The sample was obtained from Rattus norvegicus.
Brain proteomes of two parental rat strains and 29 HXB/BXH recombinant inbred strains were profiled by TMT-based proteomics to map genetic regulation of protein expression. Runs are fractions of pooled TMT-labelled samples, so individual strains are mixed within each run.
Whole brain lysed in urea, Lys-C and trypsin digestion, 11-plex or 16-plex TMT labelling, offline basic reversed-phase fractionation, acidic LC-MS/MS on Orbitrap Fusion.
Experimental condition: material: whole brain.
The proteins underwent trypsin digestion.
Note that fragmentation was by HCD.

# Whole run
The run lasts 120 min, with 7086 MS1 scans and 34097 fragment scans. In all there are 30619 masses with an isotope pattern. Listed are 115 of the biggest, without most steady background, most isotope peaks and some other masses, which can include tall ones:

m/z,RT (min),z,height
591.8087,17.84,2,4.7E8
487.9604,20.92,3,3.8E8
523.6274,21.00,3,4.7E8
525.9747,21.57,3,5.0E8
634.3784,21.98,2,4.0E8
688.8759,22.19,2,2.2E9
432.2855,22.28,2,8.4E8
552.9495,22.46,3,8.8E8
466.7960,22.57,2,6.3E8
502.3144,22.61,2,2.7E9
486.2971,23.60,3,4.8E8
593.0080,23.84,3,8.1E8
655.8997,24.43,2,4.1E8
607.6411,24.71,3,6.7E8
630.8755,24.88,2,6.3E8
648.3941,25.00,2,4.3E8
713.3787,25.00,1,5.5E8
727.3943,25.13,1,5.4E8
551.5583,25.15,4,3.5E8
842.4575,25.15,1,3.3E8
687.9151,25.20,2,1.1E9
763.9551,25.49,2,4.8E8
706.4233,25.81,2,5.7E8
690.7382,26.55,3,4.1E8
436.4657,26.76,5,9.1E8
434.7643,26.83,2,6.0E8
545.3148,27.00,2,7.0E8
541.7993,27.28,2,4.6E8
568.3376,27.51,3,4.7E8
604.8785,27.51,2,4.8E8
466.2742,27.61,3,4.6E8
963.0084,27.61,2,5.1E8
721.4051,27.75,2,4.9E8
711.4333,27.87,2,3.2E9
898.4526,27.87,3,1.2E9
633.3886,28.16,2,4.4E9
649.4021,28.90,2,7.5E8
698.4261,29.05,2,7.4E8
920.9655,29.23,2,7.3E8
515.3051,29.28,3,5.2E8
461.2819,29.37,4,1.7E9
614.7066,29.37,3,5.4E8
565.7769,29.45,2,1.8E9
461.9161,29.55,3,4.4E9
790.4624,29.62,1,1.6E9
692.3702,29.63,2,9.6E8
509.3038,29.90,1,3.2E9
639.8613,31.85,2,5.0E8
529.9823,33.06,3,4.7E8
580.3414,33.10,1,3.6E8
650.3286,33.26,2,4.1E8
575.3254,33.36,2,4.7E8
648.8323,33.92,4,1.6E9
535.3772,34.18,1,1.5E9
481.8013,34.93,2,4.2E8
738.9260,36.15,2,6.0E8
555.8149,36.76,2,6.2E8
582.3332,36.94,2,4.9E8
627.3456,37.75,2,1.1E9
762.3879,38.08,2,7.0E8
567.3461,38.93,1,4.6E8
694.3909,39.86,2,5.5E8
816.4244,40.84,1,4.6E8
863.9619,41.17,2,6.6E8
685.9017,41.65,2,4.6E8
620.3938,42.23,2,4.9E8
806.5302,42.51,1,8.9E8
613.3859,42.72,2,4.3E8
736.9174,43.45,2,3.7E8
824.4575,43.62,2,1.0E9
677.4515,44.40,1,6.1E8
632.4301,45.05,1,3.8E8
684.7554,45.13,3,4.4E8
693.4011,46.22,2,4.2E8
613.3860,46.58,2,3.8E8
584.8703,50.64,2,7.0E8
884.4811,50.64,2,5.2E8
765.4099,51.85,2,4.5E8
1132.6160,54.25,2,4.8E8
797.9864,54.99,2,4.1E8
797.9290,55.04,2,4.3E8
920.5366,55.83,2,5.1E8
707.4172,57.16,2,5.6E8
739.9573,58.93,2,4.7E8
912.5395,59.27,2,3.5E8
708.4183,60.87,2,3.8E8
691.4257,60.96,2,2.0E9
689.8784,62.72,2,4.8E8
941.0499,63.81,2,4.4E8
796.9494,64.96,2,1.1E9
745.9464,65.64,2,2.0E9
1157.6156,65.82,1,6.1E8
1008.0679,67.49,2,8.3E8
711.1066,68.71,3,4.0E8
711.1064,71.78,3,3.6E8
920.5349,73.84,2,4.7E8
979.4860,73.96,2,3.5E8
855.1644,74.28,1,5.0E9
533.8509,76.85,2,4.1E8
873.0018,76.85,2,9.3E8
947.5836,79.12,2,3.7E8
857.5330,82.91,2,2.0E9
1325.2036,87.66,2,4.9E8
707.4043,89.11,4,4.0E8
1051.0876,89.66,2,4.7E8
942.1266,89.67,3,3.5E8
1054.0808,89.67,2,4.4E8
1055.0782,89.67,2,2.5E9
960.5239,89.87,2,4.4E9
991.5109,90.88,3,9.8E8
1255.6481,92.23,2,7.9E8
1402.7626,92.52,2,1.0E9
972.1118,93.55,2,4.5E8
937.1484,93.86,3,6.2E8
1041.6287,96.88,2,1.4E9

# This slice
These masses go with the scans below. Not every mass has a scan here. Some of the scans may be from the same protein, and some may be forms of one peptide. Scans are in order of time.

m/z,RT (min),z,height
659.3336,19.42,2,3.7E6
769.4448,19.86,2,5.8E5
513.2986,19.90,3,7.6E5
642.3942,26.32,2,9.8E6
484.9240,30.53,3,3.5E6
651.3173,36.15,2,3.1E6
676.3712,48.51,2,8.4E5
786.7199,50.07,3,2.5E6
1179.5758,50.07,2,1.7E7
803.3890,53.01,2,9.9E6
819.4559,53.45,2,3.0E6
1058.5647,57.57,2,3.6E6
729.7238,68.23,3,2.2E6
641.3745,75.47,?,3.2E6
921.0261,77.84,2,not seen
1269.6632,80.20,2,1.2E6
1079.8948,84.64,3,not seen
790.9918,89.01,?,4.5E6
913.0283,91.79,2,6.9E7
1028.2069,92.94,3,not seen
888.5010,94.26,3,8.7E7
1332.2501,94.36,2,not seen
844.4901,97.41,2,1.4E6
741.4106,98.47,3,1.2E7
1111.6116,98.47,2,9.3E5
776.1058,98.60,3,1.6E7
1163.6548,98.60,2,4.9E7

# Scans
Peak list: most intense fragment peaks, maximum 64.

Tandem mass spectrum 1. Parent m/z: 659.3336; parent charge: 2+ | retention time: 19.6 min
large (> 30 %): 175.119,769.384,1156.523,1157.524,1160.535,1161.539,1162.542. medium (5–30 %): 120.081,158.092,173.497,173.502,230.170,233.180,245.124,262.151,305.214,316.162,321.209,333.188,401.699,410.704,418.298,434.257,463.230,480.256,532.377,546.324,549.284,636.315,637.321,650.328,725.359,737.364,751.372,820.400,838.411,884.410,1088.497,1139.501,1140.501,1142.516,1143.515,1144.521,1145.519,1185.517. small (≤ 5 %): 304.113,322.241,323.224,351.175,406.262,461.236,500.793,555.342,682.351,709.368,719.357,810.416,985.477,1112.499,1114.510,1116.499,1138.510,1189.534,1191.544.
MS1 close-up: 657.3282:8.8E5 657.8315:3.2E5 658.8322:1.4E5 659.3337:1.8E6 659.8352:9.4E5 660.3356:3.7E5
Likeliest peptide: [TMTpro]-EDSTTFASR (99%)
From: LIM domain 7 (Lmo7, A0ABK0LP56)
Explained peaks: 120.081 -> F immonium; 158.092 -> y1-NH3; 175.119 -> y1; 245.124 -> y2-NH3; 262.151 -> y2; 304.113 -> int. DST; 305.214 -> cleaved tag; 316.162 -> y3-NH3; 333.188 -> y3; 406.262 -> a1; 434.257 -> b1; 463.230 -> y4-NH3; 480.256 -> y4; 549.284 -> b2; 636.315 -> b3; 650.328 -> p-H2O^2+; 682.351 -> y6; 709.368 -> a4; 719.357 -> b4-H2O; 737.364 -> b4; 751.372 -> y7-H2O; 769.384 -> y7; 810.416 -> a5; 820.400 -> b5-H2O; 838.411 -> b5; 884.410 -> y8; 985.477 -> b6

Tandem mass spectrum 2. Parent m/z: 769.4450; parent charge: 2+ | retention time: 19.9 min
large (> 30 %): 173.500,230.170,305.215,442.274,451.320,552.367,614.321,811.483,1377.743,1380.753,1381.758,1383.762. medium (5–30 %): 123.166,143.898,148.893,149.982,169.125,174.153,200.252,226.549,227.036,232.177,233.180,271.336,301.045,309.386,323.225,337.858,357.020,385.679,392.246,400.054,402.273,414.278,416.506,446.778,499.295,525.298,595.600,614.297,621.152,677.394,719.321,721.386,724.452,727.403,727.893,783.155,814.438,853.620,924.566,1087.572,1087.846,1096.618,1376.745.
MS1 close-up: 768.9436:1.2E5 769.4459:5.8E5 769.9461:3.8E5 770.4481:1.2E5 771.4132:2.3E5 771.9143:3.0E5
Likeliest peptide: [TMTpro]-HGDLSTATK[TMTpro] (99%)
From: Actin binding LIM protein family, member 3 (Ablim3, A0ABK0M3S5)
Explained peaks: 305.215 -> cleaved tag; 414.278 -> a1; 442.274 -> b1; 451.320 -> y1; 499.295 -> b2; 552.367 -> y2; 614.321 -> b3; 724.452 -> y4; 727.403 -> b4; 811.483 -> y5; 814.438 -> b5; 924.566 -> y6; 1087.572 -> b8; 1096.618 -> y8

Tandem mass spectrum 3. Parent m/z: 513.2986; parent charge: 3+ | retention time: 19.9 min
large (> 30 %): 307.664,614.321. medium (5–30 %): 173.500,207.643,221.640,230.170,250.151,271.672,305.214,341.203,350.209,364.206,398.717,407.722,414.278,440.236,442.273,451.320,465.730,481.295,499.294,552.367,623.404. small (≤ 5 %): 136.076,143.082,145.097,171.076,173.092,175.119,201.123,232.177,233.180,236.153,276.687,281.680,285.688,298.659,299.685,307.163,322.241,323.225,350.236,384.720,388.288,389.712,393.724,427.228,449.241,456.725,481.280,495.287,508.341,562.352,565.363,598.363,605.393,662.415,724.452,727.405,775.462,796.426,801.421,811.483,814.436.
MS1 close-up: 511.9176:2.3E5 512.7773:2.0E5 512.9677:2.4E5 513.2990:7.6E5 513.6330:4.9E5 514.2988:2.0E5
The same neutral mass as scan 2, in a different charge state and at about the same time. Shared peaks include that scan's b2, b3, b4, b5, y1, y2, y4 and y5.
Likeliest peptide: [TMTpro]-HGDLSTATK[TMTpro] (99%)
From: Actin binding LIM protein family, member 3 (Ablim3, A0ABK0M3S5)
Explained peaks: 145.097 -> int. TA-CO; 173.092 -> int. TA; 201.123 -> int. LS; 221.640 -> b1^2+; 250.151 -> b2^2+; 276.687 -> y2^2+; 298.659 -> b3-H2O^2+; 305.214 -> cleaved tag; 307.664 -> b3^2+; 364.206 -> b4^2+; 398.717 -> b5-H2O^2+; 407.722 -> b5^2+; 414.278 -> a1; 442.273 -> b1; 449.241 -> b6-H2O^2+; 451.320 -> y1; 481.280 -> b2-H2O; 499.294 -> b2; 552.367 -> y2; 605.393 -> y3-H2O; 614.321 -> b3; 623.404 -> y3; 724.452 -> y4; 727.405 -> b4; 796.426 -> b5-H2O; 811.483 -> y5; 814.436 -> b5

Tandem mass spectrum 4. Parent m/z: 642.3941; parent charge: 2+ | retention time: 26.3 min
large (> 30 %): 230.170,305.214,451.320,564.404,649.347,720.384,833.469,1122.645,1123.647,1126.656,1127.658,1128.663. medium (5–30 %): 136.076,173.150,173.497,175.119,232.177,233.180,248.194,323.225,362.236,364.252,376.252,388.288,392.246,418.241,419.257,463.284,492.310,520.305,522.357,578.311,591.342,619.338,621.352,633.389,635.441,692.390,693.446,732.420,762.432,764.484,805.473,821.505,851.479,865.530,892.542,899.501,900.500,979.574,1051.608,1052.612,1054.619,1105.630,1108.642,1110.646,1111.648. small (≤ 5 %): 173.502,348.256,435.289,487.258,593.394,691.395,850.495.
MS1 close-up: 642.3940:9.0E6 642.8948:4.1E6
Likeliest peptide: [TMTpro]-SAGEALK[TMTpro] (99%)
From: Ketohexokinase (Khk, Q02974)
Explained peaks: 305.214 -> cleaved tag; 364.252 -> a1; 392.246 -> b1; 435.289 -> a2; 451.320 -> y1; 463.284 -> b2; 492.310 -> a3; 520.305 -> b3; 564.404 -> y2; 621.352 -> a4; 633.389 -> p-H2O^2+; 635.441 -> y3; 649.347 -> b4; 692.390 -> a5; 720.384 -> b5; 764.484 -> y4; 805.473 -> a6; 821.505 -> y5; 833.469 -> b6; 892.542 -> y6

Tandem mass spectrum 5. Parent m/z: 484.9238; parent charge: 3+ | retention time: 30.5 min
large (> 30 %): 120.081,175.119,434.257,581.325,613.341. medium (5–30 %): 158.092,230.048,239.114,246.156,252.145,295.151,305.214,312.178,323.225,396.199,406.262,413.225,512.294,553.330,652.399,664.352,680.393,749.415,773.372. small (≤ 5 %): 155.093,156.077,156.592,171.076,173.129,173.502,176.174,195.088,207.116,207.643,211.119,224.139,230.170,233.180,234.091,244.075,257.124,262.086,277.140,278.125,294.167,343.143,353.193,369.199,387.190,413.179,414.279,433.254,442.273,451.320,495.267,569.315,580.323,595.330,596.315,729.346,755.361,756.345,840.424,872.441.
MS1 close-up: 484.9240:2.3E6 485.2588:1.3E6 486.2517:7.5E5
Likeliest peptide: [TMTpro]-EFVC[Carbamidomethyl]TVTHR (99%)
From: Igh-6 protein (Igh-6, Q569B3)
Explained peaks: 120.081 -> F immonium; 156.592 -> y2^2+; 158.092 -> y1-NH3; 175.119 -> y1; 207.116 -> y3^2+; 211.119 -> int. TH-CO; 234.091 -> int. C[Carbamidomethyl]T-CO; 239.114 -> int. TH; 244.075 -> int. C[Carbamidomethyl]T-H2O; 262.086 -> int. C[Carbamidomethyl]T; 294.167 -> y2-H2O; 295.151 -> y2-NH3; 305.214 -> cleaved tag; 312.178 -> y2; 387.190 -> y6^2+; 396.199 -> y3-NH3; 406.262 -> a1; 413.225 -> y3; 434.257 -> b1; 495.267 -> y4-NH3; 512.294 -> y4; 553.330 -> a2; 581.325 -> b2; 595.330 -> y5-H2O; 596.315 -> y5-NH3; 613.341 -> y5; 652.399 -> a3; 680.393 -> b3; 755.361 -> y6-H2O; 756.345 -> y6-NH3; 773.372 -> y6; 840.424 -> b4; 872.441 -> y7

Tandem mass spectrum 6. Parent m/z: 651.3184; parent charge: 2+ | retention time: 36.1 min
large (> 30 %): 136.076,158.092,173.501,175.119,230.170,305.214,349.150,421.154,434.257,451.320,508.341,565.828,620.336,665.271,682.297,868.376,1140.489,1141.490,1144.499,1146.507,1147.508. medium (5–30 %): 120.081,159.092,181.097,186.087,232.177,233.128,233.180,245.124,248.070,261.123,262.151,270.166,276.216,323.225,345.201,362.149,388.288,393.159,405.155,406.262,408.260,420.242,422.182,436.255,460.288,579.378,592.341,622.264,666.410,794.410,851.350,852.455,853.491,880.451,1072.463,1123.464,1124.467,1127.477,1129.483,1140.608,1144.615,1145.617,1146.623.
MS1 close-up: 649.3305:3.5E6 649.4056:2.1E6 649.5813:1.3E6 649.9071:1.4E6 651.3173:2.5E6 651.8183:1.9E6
Likeliest peptide: [TMTpro]-EWPYC[Carbamidomethyl]SR (98%)
From: Syntaxin binding protein 3 (Stxbp3, Q99PV2)
Explained peaks: 136.076 -> Y immonium; 158.092 -> y1-NH3; 159.092 -> W immonium; 175.119 -> y1; 245.124 -> y2-NH3; 262.151 -> y2; 305.214 -> cleaved tag; 405.155 -> y3-NH3; 406.262 -> a1; 421.154 -> int. PYC[Carbamidomethyl]; 422.182 -> y3; 434.257 -> b1; 592.341 -> a2; 620.336 -> b2; 665.271 -> y5-NH3; 682.297 -> y5; 851.350 -> y6-NH3; 852.455 -> a4; 868.376 -> y6; 880.451 -> b4

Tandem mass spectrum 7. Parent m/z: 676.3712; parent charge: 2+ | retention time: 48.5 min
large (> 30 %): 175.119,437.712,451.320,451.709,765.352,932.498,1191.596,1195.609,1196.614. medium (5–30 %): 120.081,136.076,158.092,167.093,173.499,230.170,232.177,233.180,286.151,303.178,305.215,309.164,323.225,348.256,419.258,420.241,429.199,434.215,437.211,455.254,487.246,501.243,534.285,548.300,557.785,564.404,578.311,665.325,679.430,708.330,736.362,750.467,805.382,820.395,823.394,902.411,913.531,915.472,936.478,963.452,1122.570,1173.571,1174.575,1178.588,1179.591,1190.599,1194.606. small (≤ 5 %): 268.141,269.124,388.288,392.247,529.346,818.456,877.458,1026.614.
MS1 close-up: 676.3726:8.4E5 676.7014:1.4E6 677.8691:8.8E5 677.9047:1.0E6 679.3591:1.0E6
Likeliest peptide: [TMTpro]-DNMASLIQR (99%)
From: RCG60860 (Ado, A6JKV8)
Explained peaks: 158.092 -> y1-NH3; 175.119 -> y1; 286.151 -> y2-NH3; 303.178 -> y2; 305.215 -> cleaved tag; 392.247 -> a1; 420.241 -> b1; 529.346 -> y4; 534.285 -> b2; 665.325 -> b3; 736.362 -> b4; 805.382 -> b5-H2O; 818.456 -> y7; 823.394 -> b5; 915.472 -> y8-NH3; 932.498 -> y8; 936.478 -> b6

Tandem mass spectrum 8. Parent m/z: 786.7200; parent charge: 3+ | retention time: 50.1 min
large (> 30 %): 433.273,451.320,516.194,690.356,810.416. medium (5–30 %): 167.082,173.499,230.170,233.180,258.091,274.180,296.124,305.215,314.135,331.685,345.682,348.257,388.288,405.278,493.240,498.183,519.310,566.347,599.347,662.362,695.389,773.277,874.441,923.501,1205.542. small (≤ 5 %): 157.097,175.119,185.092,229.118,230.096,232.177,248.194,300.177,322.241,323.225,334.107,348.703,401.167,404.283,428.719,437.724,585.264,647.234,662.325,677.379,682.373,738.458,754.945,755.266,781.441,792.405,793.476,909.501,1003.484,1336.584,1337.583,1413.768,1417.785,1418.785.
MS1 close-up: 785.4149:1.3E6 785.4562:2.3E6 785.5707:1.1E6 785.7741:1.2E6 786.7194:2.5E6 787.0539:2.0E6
Likeliest peptide: [TMTpro]-QPC[Carbamidomethyl]PSESDMVIDEDK[TMTpro] (99%)
From: PC4 and SFRS1-interacting protein (Psip1, Q812D1)
Explained peaks: 157.097 -> int. PS-CO; 167.082 -> int. PS-H2O; 185.092 -> int. PS; 229.118 -> int. ID; 230.096 -> int. PC[Carbamidomethyl]-CO; 258.091 -> int. PC[Carbamidomethyl]; 296.124 -> int. PSE-H2O; 305.215 -> cleaved tag; 314.135 -> int. PSE; 334.107 -> int. SDM; 401.167 -> int. PSES; 405.278 -> a1; 433.273 -> b1; 451.320 -> y1; 516.194 -> int. PSESD; 566.347 -> y2; 647.234 -> int. PSESDM; 662.362 -> a3; 677.379 -> y3-H2O; 690.356 -> b3; 695.389 -> y3; 792.405 -> y4-H2O; 810.416 -> y4; 874.441 -> b5; 923.501 -> y5; 1003.484 -> b6; 1205.542 -> b8; 1336.584 -> b9; 1337.583 -> b9 M+1

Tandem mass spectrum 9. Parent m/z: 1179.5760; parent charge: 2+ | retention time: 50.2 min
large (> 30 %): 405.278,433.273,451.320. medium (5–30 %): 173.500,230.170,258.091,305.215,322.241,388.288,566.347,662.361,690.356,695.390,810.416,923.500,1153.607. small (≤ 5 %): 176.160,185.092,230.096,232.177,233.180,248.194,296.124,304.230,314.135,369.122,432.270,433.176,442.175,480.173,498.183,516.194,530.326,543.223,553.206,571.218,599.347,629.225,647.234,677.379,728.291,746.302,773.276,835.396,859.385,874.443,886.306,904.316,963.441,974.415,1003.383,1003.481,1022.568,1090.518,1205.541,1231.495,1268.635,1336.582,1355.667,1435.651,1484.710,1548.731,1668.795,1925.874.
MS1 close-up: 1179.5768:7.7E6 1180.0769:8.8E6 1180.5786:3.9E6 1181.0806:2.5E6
Same neutral mass as scan 8, in a different charge state and at about the same time. The peaks in common include that scan's b6, b8, b9, y1, y2, y3, y4 and y5.
Likeliest peptide: [TMTpro]-QPC[Carbamidomethyl]PSESDMVIDEDK[TMTpro] (99%)
From: PC4 and SFRS1-interacting protein (Psip1, Q812D1)
Explained peaks: 185.092 -> int. PS; 230.096 -> int. PC[Carbamidomethyl]-CO; 258.091 -> int. PC[Carbamidomethyl]; 296.124 -> int. PSE-H2O; 305.215 -> cleaved tag; 314.135 -> int. PSE; 405.278 -> a1; 433.176 -> int. SDMV; 433.273 -> b1; 442.175 -> int. PC[Carbamidomethyl]PS; 451.320 -> y1; 516.194 -> int. PSESD; 530.326 -> b2; 566.347 -> y2; 571.218 -> int. PC[Carbamidomethyl]PSE; 647.234 -> int. PSESDM; 662.361 -> a3; 677.379 -> y3-H2O; 690.356 -> b3; 695.390 -> y3; 810.416 -> y4; 874.443 -> b5; 923.500 -> y5; 963.441 -> y14^2+; 1003.481 -> b6; 1022.568 -> y6; 1090.518 -> b7; 1153.607 -> y7; 1205.541 -> b8; 1268.635 -> y8; 1336.582 -> b9; 1355.667 -> y9; 1435.651 -> b10; 1484.710 -> y10; 1548.731 -> b11; 1668.795 -> y12; 1925.874 -> y14

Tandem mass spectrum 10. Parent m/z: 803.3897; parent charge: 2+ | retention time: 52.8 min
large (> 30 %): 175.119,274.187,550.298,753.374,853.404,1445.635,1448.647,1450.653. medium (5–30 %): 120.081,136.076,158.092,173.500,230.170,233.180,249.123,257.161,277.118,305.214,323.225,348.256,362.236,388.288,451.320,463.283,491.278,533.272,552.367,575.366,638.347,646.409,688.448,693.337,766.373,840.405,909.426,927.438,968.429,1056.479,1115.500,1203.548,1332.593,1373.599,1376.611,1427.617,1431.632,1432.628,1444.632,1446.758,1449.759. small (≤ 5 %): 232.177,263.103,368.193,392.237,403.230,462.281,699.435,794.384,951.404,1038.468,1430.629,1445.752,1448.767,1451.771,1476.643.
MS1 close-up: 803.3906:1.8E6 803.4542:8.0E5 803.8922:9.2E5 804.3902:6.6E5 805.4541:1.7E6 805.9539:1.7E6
Likeliest peptide: [TMTpro]-GEFDSSEFEVR (99%)
From: Sorting nexin 7 (Snx7, F7EXP7)
Explained peaks: 120.081 -> F immonium; 158.092 -> y1-NH3; 175.119 -> y1; 249.123 -> int. EF-CO; 257.161 -> y2-NH3; 263.103 -> int. FD; 274.187 -> y2; 277.118 -> int. EF; 305.214 -> cleaved tag; 362.236 -> b1; 403.230 -> y3; 463.283 -> a2; 491.278 -> b2; 533.272 -> y4-NH3; 550.298 -> y4; 638.347 -> b3; 753.374 -> b4; 766.373 -> y6; 794.384 -> p-H2O^2+; 840.405 -> b5; 853.404 -> y7; 909.426 -> b6-H2O; 927.438 -> b6; 951.404 -> y8-NH3; 968.429 -> y8; 1038.468 -> b7-H2O; 1056.479 -> b7; 1115.500 -> y9; 1203.548 -> b8; 1332.593 -> b9

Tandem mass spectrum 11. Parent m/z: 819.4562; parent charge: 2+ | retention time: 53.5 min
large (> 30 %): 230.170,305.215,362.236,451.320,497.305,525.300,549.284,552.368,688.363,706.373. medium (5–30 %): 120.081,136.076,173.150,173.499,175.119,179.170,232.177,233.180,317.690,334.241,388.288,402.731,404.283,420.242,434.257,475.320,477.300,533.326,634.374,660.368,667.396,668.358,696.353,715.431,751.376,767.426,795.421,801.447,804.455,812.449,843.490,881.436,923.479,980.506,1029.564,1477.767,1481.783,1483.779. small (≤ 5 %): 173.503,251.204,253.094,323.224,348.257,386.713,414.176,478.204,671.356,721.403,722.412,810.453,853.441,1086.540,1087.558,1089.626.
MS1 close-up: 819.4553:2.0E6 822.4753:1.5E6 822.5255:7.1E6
Likeliest peptide: [TMTpro]-EDFVQYTK[TMTpro] (99%)
From: Protein unc-13 homolog C (Unc13c, Q62770)
Explained peaks: 120.081 -> F immonium; 136.076 -> Y immonium; 305.215 -> cleaved tag; 434.257 -> b1; 451.320 -> y1; 549.284 -> b2; 552.368 -> y2; 668.358 -> a3; 696.353 -> b3; 715.431 -> y3; 767.426 -> a4; 795.421 -> b4; 810.453 -> p-H2O^2+; 843.490 -> y4; 923.479 -> b5; 1086.540 -> b6; 1089.626 -> y6

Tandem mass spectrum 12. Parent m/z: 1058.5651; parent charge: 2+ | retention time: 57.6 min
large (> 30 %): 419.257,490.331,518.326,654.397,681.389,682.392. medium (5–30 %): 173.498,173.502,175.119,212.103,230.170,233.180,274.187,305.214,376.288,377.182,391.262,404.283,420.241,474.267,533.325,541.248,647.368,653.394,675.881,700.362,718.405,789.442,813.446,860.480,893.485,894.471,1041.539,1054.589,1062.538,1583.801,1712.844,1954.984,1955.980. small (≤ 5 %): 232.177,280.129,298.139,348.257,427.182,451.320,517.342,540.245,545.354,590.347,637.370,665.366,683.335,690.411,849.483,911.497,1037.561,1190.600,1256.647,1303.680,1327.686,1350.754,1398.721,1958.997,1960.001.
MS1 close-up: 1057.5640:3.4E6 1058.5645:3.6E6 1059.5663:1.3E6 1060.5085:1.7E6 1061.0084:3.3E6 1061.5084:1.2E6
Likeliest peptide: [TMTpro]-VEGGAAASDQILPEAEVR (99%)
From: Potassium/sodium hyperpolarization-activated cyclic nucleotide-gated channel 4 (Hcn4, Q9JKA7)
Explained peaks: 175.119 -> y1; 274.187 -> y2; 280.129 -> int. PEA-H2O; 298.139 -> int. PEA; 305.214 -> cleaved tag; 376.288 -> a1; 404.283 -> b1; 427.182 -> int. PEAE; 474.267 -> y4; 533.325 -> b2; 590.347 -> b3; 647.368 -> b4; 683.335 -> y6-NH3; 690.411 -> a5; 700.362 -> y6; 718.405 -> b5; 789.442 -> b6; 813.446 -> y7; 860.480 -> b7; 1037.561 -> y9-NH3; 1054.589 -> y9; 1062.538 -> b9; 1190.600 -> b10; 1256.647 -> y11; 1303.680 -> b11; 1327.686 -> y12; 1398.721 -> y13; 1583.801 -> y16; 1712.844 -> y17

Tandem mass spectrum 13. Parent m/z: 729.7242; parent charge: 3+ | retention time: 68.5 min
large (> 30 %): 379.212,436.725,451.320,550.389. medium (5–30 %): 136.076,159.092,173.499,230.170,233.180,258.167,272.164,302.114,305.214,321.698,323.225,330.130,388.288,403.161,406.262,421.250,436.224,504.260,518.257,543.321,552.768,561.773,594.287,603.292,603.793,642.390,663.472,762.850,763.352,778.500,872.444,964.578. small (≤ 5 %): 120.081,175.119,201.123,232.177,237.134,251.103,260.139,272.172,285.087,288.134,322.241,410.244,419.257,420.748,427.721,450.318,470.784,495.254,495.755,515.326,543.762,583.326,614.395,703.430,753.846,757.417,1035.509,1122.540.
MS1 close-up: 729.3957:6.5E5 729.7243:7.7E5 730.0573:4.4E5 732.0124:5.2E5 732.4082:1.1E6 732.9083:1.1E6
Likeliest peptide: [TMTpro]-THVDDYSTWDIVK[TMTpro] (99%)
From: Palmitoyltransferase ZDHHC17 (Zdhhc17, E9PTT0)
Explained peaks: 136.076 -> Y immonium; 159.092 -> W immonium; 237.134 -> int. HV; 251.103 -> int. YS; 260.139 -> int. TW-CO; 272.164 -> b2^2+; 288.134 -> int. TW; 302.114 -> int. WD; 305.214 -> cleaved tag; 321.698 -> b3^2+; 330.130 -> int. VDD; 379.212 -> b4^2+; 403.161 -> int. TWD; 406.262 -> b1; 427.721 -> b5-H2O^2+; 436.725 -> b5^2+; 451.320 -> y1; 515.326 -> a2; 518.257 -> b6^2+; 543.321 -> b2; 550.389 -> y2; 552.768 -> b7-H2O^2+; 561.773 -> b7^2+; 603.292 -> b8-H2O^2+; 603.793 -> b8-H2O^2+ M+1; 614.395 -> a3; 642.390 -> b3; 663.472 -> y3; 753.846 -> b10-H2O^2+; 757.417 -> b4; 762.850 -> b10^2+; 763.352 -> b10^2+ M+1; 778.500 -> y4; 872.444 -> b5; 964.578 -> y5; 1035.509 -> b6; 1122.540 -> b7

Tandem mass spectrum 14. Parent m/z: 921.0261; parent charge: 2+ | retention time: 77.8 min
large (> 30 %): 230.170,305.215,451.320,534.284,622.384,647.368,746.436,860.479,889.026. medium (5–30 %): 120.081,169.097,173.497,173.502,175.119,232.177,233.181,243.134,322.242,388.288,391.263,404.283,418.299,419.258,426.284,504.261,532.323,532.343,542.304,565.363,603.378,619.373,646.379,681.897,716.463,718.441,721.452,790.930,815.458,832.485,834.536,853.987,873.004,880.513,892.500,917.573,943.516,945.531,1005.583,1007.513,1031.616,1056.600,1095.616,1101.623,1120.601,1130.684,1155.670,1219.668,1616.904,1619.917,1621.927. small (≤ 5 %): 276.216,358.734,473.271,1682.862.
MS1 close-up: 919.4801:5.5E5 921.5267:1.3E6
Likeliest peptide: [TMTpro]-NDIVNM[Oxidation]LVGNK[TMTpro] (99%)
From: Ras-related protein Rab-18 (Rab18, Q5EB77)
Explained peaks: 305.215 -> cleaved tag; 391.263 -> a1; 419.258 -> b1; 451.320 -> y1; 534.284 -> b2; 565.363 -> y2; 619.373 -> a3; 622.384 -> y3; 647.368 -> b3; 718.441 -> a4; 721.452 -> y4; 746.436 -> b4; 832.485 -> a5; 834.536 -> y5; 860.479 -> b5; 889.026 -> p-CH4SO^2+; 917.573 -> y6-CH4SO; 943.516 -> b6-CH4SO; 1007.513 -> b6; 1031.616 -> y7-CH4SO; 1056.600 -> b7-CH4SO; 1095.616 -> y7; 1120.601 -> b7; 1130.684 -> y8-CH4SO; 1155.670 -> b8-CH4SO; 1219.668 -> b8

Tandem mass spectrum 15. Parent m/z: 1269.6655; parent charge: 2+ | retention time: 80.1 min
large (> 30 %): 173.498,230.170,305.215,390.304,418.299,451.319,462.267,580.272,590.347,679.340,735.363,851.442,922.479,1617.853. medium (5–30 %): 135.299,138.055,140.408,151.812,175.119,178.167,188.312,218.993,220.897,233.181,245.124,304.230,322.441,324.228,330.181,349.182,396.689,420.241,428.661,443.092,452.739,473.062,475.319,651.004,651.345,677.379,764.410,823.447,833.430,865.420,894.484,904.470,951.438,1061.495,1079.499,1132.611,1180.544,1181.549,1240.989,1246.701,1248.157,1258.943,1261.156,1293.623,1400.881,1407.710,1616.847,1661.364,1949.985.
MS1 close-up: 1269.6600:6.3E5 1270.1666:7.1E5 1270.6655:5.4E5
Likeliest peptide: [TMTpro]-LGDSSSAPLLLTQSEGTDLSSR (99%)
From: A-kinase anchor protein 10, mitochondrial (Akap10, A0A8I6ABZ8)
Explained peaks: 175.119 -> y1; 245.124 -> y2-NH3; 305.215 -> cleaved tag; 324.228 -> int. PLL; 349.182 -> y3; 390.304 -> a1; 418.299 -> b1; 462.267 -> y4; 475.319 -> b2; 590.347 -> b3; 677.379 -> b4; 735.363 -> y7; 764.410 -> b5; 823.447 -> a6; 833.430 -> b6-H2O; 851.442 -> b6; 894.484 -> a7; 904.470 -> b7-H2O; 922.479 -> b7; 951.438 -> y9; 1079.499 -> y10; 1132.611 -> b9; 1180.544 -> y11; 1181.549 -> y11 M+1; 1261.156 -> p-NH3^2+; 1293.623 -> y12; 1616.847 -> y15

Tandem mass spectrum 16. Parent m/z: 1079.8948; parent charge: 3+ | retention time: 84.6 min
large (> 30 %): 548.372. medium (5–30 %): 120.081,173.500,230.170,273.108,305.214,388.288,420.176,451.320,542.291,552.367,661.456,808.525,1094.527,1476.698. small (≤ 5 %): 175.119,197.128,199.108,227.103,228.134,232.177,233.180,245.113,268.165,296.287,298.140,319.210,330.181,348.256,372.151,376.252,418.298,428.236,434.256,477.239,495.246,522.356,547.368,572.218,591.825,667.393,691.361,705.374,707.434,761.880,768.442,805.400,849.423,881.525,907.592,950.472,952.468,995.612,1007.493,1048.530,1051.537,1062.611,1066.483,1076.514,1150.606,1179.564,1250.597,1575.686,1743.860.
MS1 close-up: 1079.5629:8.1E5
Likeliest peptide: [TMTpro]-EEQNFVVQNEINNM[Oxidation]SFLITDTK[TMTpro] (99%)
From: Ryanodine receptor 2 (Ryr2, B0LPN4)
Explained peaks: 120.081 -> F immonium; 305.214 -> cleaved tag; 434.256 -> b1; 451.320 -> y1; 552.367 -> y2; 667.393 -> y3; 691.361 -> b3; 768.442 -> y4; 805.400 -> b4; 881.525 -> y5; 952.468 -> b5; 1051.537 -> b6; 1150.606 -> b7

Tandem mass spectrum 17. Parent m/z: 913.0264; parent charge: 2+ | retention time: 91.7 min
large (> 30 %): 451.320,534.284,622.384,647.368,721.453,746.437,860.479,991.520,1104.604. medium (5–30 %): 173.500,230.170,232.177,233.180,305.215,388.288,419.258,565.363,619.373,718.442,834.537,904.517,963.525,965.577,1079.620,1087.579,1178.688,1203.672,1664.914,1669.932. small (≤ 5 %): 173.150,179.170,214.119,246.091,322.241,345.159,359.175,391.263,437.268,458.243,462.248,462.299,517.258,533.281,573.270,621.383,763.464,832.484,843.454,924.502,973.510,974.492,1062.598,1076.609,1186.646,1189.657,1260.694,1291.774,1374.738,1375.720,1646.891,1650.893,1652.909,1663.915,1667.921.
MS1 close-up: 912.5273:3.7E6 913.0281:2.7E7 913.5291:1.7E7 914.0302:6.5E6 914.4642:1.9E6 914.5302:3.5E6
Relative to scan 14, this peptide measures about 16.00 Da lighter. Recurring here: scan 14's b3, b4, b5, y1, y2, y3, y4 and y5. Moved by the same mass: scan 14's b6 to 991.520, b7 to 1104.604, b8 to 1203.672, y7 to 1079.620.
Likeliest peptide: [TMTpro]-NDIVNMLVGNK[TMTpro] (99%)
From: Ras-related protein Rab-18 (Rab18, Q5EB77)
Explained peaks: 214.119 -> int. VN; 246.091 -> int. NM; 305.215 -> cleaved tag; 345.159 -> int. VNM; 359.175 -> int. NML; 391.263 -> a1; 419.258 -> b1; 451.320 -> y1; 458.243 -> int. IVNM; 517.258 -> b2-NH3; 534.284 -> b2; 565.363 -> y2; 619.373 -> a3; 622.384 -> y3; 647.368 -> b3; 718.442 -> a4; 721.453 -> y4; 746.437 -> b4; 832.484 -> a5; 834.537 -> y5; 843.454 -> b5-NH3; 860.479 -> b5; 904.517 -> p-NH3^2+; 963.525 -> a6; 965.577 -> y6; 973.510 -> b6-H2O; 974.492 -> b6-NH3; 991.520 -> b6; 1062.598 -> y7-NH3; 1076.609 -> a7; 1079.620 -> y7; 1087.579 -> b7-NH3; 1104.604 -> b7; 1178.688 -> y8; 1186.646 -> b8-NH3; 1203.672 -> b8; 1260.694 -> b9; 1291.774 -> y9; 1374.738 -> b10

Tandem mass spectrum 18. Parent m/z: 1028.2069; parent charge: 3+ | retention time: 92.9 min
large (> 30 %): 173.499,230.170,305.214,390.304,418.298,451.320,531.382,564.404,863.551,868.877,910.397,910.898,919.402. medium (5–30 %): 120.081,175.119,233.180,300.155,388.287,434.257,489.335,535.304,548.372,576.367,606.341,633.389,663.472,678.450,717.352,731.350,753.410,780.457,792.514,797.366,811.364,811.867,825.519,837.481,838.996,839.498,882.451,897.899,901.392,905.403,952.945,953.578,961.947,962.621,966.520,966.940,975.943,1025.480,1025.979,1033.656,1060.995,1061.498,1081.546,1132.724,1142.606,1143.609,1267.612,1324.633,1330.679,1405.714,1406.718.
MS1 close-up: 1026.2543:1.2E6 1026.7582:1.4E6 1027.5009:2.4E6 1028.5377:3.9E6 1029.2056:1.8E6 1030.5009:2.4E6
Likeliest peptide: [TMTpro]-LASGFGEDADGHC[Carbamidomethyl]DTIVAVAEVIK[TMTpro] (99%)
From: Exocyst complex component 3 (Exoc3, Q62825)
Explained peaks: 120.081 -> F immonium; 300.155 -> int. VAE; 305.214 -> cleaved tag; 390.304 -> a1; 418.298 -> b1; 451.320 -> y1; 489.335 -> b2; 548.372 -> a3; 564.404 -> y2; 576.367 -> b3; 633.389 -> b4; 663.472 -> y3; 731.350 -> b12^2+; 780.457 -> b5; 792.514 -> y4; 811.364 -> b13^2+; 811.867 -> b13^2+ M+1; 837.481 -> b6; 863.551 -> y5; 868.877 -> b14^2+; 910.397 -> b15-H2O^2+; 910.898 -> b15-H2O^2+ M+1; 919.402 -> b15^2+; 962.621 -> y6; 966.520 -> b7; 966.940 -> b16-H2O^2+; 975.943 -> b16^2+; 1025.480 -> b17^2+; 1025.979 -> b17^2+ M+1; 1033.656 -> y7; 1060.995 -> b18^2+; 1061.498 -> b18^2+ M+1; 1081.546 -> b8; 1132.724 -> y8; 1267.612 -> b10; 1324.633 -> b11

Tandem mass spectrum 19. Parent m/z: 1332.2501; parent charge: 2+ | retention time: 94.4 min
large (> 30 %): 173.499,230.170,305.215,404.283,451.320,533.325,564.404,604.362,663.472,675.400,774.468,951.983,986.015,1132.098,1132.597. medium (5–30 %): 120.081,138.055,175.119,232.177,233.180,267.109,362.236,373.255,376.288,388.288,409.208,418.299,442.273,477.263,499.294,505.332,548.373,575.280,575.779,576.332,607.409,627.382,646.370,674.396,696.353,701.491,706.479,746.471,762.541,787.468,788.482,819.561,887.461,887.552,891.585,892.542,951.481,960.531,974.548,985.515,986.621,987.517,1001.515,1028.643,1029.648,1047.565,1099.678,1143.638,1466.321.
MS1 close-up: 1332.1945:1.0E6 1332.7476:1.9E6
Likeliest peptide: [TMTpro]-VEAAVGESLFQEAHEVVLK[TMTpro] (99%)
From: glutathione transferase (Gstt3, A0A8I6GKZ0)
Explained peaks: 120.081 -> F immonium; 267.109 -> int. HE; 305.215 -> cleaved tag; 376.288 -> a1; 404.283 -> b1; 451.320 -> y1; 505.332 -> a2; 533.325 -> b2; 564.404 -> y2; 604.362 -> b3; 663.472 -> y3; 675.400 -> b4; 746.471 -> a5; 762.541 -> y4; 774.468 -> b5; 891.585 -> y5; 951.481 -> b15^2+; 960.531 -> b7; 1028.643 -> y6; 1029.648 -> y6 M+1; 1047.565 -> b8; 1099.678 -> y7

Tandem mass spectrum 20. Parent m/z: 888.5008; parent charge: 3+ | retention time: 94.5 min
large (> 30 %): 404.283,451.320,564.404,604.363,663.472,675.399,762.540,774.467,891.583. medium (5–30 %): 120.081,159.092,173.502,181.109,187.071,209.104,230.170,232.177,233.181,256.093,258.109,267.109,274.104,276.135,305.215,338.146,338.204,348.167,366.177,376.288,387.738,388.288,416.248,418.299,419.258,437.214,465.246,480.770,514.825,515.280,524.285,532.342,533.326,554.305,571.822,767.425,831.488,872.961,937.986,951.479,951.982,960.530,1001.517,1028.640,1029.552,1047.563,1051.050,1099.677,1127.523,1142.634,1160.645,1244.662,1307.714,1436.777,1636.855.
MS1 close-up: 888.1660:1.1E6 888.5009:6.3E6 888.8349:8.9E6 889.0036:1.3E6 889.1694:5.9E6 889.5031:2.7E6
The same neutral mass as scan 19, at another charge and at about the same time. Shared peaks include that scan's b15^2+, y1, y2, y3, y4, y5, y6 and y7.
Likeliest peptide: [TMTpro]-VEAAVGESLFQEAHEVVLK[TMTpro] (99%)
From: glutathione transferase (Gstt3, A0A8I6GKZ0)
Explained peaks: 120.081 -> F immonium; 181.109 -> int. AH-CO; 187.071 -> int. GE; 209.104 -> int. AH; 256.093 -> int. GES-H2O; 258.109 -> int. QE; 267.109 -> int. HE; 274.104 -> int. GES; 276.135 -> int. FQ; 305.215 -> cleaved tag; 338.146 -> int. EAH; 348.167 -> int. HEV-H2O; 366.177 -> int. HEV; 376.288 -> a1; 404.283 -> b1; 437.214 -> int. AHEV; 451.320 -> y1; 465.246 -> int. HEVV; 514.825 -> y6^2+; 533.326 -> b2; 564.404 -> y2; 604.363 -> b3; 663.472 -> y3; 675.399 -> b4; 762.540 -> y4; 774.467 -> b5; 831.488 -> b6; 891.583 -> y5; 951.479 -> b15^2+; 951.982 -> b15^2+ M+1; 960.530 -> b7; 1028.640 -> y6; 1029.552 -> b8-H2O; 1047.563 -> b8; 1099.677 -> y7; 1142.634 -> b9-H2O; 1160.645 -> b9; 1307.714 -> b10

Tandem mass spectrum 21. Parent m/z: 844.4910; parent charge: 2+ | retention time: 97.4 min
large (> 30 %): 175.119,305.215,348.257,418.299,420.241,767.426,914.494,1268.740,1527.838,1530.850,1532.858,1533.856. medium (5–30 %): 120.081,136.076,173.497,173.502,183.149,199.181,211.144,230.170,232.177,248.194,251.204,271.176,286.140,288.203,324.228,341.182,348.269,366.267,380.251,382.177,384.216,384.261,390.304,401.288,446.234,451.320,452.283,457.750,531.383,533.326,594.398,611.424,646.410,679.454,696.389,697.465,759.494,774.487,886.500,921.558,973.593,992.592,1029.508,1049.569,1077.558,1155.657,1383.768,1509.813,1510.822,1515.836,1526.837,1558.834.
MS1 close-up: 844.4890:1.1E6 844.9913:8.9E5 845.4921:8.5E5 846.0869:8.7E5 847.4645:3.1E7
Likeliest peptide: [TMTpro]-DLYAFYPLLIR (99%)
From: Ryanodine receptor 2 (Ryr2, B0LPN4)
Explained peaks: 120.081 -> F immonium; 136.076 -> Y immonium; 175.119 -> y1; 271.176 -> y2-NH3; 288.203 -> y2; 305.215 -> cleaved tag; 324.228 -> int. PLL; 382.177 -> int. YAF; 384.261 -> y3-NH3; 401.288 -> y3; 420.241 -> b1; 533.326 -> b2; 594.398 -> y5-NH3; 611.424 -> y5; 696.389 -> b3; 767.426 -> b4; 774.487 -> y6; 886.500 -> a5; 914.494 -> b5; 921.558 -> y7; 992.592 -> y8; 1049.569 -> a6; 1077.558 -> b6; 1155.657 -> y9; 1268.740 -> y10

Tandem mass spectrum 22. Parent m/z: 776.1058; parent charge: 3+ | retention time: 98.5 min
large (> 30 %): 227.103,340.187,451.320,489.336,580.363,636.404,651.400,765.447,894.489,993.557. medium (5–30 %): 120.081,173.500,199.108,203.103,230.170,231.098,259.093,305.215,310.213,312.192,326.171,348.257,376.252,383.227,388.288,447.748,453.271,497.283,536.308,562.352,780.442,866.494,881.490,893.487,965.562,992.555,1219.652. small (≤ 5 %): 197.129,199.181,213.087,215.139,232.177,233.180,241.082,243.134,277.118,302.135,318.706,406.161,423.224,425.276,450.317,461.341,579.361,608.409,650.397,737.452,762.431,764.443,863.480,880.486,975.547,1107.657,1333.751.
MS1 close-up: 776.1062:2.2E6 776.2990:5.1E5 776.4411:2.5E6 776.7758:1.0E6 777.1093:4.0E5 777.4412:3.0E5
Likeliest peptide: [TMTpro]-ALFEEVPELLTEAEK[TMTpro] (99%)
From: Bifunctional purine biosynthesis protein ATIC (Atic, O35567)
Explained peaks: 120.081 -> F immonium; 197.129 -> int. VP; 199.108 -> int. PE-CO; 203.103 -> int. TE-CO; 213.087 -> int. TE-H2O; 215.139 -> int. LT; 227.103 -> int. PE; 231.098 -> int. TE; 241.082 -> int. EE-H2O; 243.134 -> int. EL; 259.093 -> int. EE; 277.118 -> int. FE; 302.135 -> int. TEA; 305.215 -> cleaved tag; 326.171 -> int. EVP; 340.187 -> int. PEL; 348.257 -> a1; 376.252 -> b1; 406.161 -> int. FEE; 451.320 -> y1; 453.271 -> int. PELL; 461.341 -> a2; 489.336 -> b2; 562.352 -> y2-H2O; 580.363 -> y2; 608.409 -> a3; 636.404 -> b3; 651.400 -> y3; 737.452 -> a4; 762.431 -> y4-H2O; 765.447 -> b4; 780.442 -> y4; 863.480 -> y5-H2O; 866.494 -> a5; 881.490 -> y5; 894.489 -> b5; 965.562 -> a6; 975.547 -> b6-H2O; 993.557 -> b6; 1107.657 -> y7; 1219.652 -> b8; 1333.751 -> y9

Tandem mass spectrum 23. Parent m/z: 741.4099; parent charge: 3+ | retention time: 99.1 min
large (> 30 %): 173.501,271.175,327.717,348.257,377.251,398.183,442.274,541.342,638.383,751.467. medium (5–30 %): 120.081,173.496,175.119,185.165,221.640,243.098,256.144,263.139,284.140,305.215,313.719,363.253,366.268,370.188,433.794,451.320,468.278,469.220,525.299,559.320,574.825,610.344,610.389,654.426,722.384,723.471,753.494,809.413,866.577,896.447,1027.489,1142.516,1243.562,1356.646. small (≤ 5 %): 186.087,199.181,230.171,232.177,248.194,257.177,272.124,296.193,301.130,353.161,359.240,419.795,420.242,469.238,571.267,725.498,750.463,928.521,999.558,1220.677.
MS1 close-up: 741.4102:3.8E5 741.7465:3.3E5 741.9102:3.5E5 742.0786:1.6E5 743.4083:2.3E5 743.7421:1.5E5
Likeliest peptide: [TMTpro]-HVLVILTDMSSYAEALR (99%)
From: V-type proton ATPase subunit B, brain isoform (Atp6v1b2, P62815)
Explained peaks: 175.119 -> y1; 221.640 -> b1^2+; 271.175 -> b2^2+; 272.124 -> int. AEA; 305.215 -> cleaved tag; 327.717 -> b3^2+; 359.240 -> y3; 377.251 -> b4^2+; 433.794 -> b5^2+; 442.274 -> b1; 541.342 -> b2; 559.320 -> y5; 654.426 -> b3; 722.384 -> y6; 725.498 -> a4; 753.494 -> b4; 809.413 -> y7; 866.577 -> b5; 896.447 -> y8; 1027.489 -> y9; 1142.516 -> y10; 1243.562 -> y11; 1356.646 -> y12

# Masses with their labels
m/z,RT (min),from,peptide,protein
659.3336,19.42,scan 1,[TMTpro]-EDSTTFASR,Lmo7
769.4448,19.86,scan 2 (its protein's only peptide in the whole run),[TMTpro]-HGDLSTATK[TMTpro],Ablim3 (rests on one peptide)
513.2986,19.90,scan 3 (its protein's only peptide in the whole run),[TMTpro]-HGDLSTATK[TMTpro],Ablim3 (rests on one peptide)
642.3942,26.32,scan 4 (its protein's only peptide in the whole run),[TMTpro]-SAGEALK[TMTpro],Khk (rests on one peptide)
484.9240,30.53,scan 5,[TMTpro]-EFVC[Carbamidomethyl]TVTHR,Igh-6
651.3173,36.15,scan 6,[TMTpro]-EWPYC[Carbamidomethyl]SR,Stxbp3
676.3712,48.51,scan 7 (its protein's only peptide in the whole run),[TMTpro]-DNMASLIQR,Ado (rests on one peptide)
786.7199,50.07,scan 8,[TMTpro]-QPC[Carbamidomethyl]PSESDMVIDEDK[TMTpro],Psip1
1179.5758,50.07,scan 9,[TMTpro]-QPC[Carbamidomethyl]PSESDMVIDEDK[TMTpro],Psip1
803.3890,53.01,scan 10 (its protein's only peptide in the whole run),[TMTpro]-GEFDSSEFEVR,Snx7 (rests on one peptide)
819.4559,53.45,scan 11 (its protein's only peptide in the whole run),[TMTpro]-EDFVQYTK[TMTpro],Unc13c (rests on one peptide)
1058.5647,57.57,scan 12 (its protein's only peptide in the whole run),[TMTpro]-VEGGAAASDQILPEAEVR,Hcn4 (rests on one peptide)
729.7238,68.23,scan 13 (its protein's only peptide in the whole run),[TMTpro]-THVDDYSTWDIVK[TMTpro],Zdhhc17 (rests on one peptide)
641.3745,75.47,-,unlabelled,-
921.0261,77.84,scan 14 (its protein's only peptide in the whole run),[TMTpro]-NDIVNM[Oxidation]LVGNK[TMTpro],Rab18 (rests on one peptide)
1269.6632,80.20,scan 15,[TMTpro]-LGDSSSAPLLLTQSEGTDLSSR,Akap10
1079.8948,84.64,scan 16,[TMTpro]-EEQNFVVQNEINNM[Oxidation]SFLITDTK[TMTpro],Ryr2
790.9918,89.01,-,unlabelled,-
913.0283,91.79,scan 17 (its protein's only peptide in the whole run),[TMTpro]-NDIVNMLVGNK[TMTpro],Rab18 (rests on one peptide)
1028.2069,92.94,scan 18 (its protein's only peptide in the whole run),[TMTpro]-LASGFGEDADGHC[Carbamidomethyl]DTIVAVAEVIK[TMTpro],Exoc3 (rests on one peptide)
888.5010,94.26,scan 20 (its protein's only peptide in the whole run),[TMTpro]-VEAAVGESLFQEAHEVVLK[TMTpro],Gstt3 (rests on one peptide)
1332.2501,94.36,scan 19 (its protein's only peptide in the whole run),[TMTpro]-VEAAVGESLFQEAHEVVLK[TMTpro],Gstt3 (rests on one peptide)
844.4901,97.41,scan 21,[TMTpro]-DLYAFYPLLIR,Ryr2
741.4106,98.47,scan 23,[TMTpro]-HVLVILTDMSSYAEALR,Atp6v1b2
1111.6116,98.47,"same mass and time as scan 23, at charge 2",[TMTpro]-HVLVILTDMSSYAEALR,Atp6v1b2
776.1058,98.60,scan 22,[TMTpro]-ALFEEVPELLTEAEK[TMTpro],Atic
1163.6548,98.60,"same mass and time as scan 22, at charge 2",[TMTpro]-ALFEEVPELLTEAEK[TMTpro],Atic

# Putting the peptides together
- Scans 16 and 21: 2 peptides of Ryanodine receptor 2 (Ryr2, B0LPN4). These scans cover residues 3357-3367 and 3407-3428 of its 4955 residues.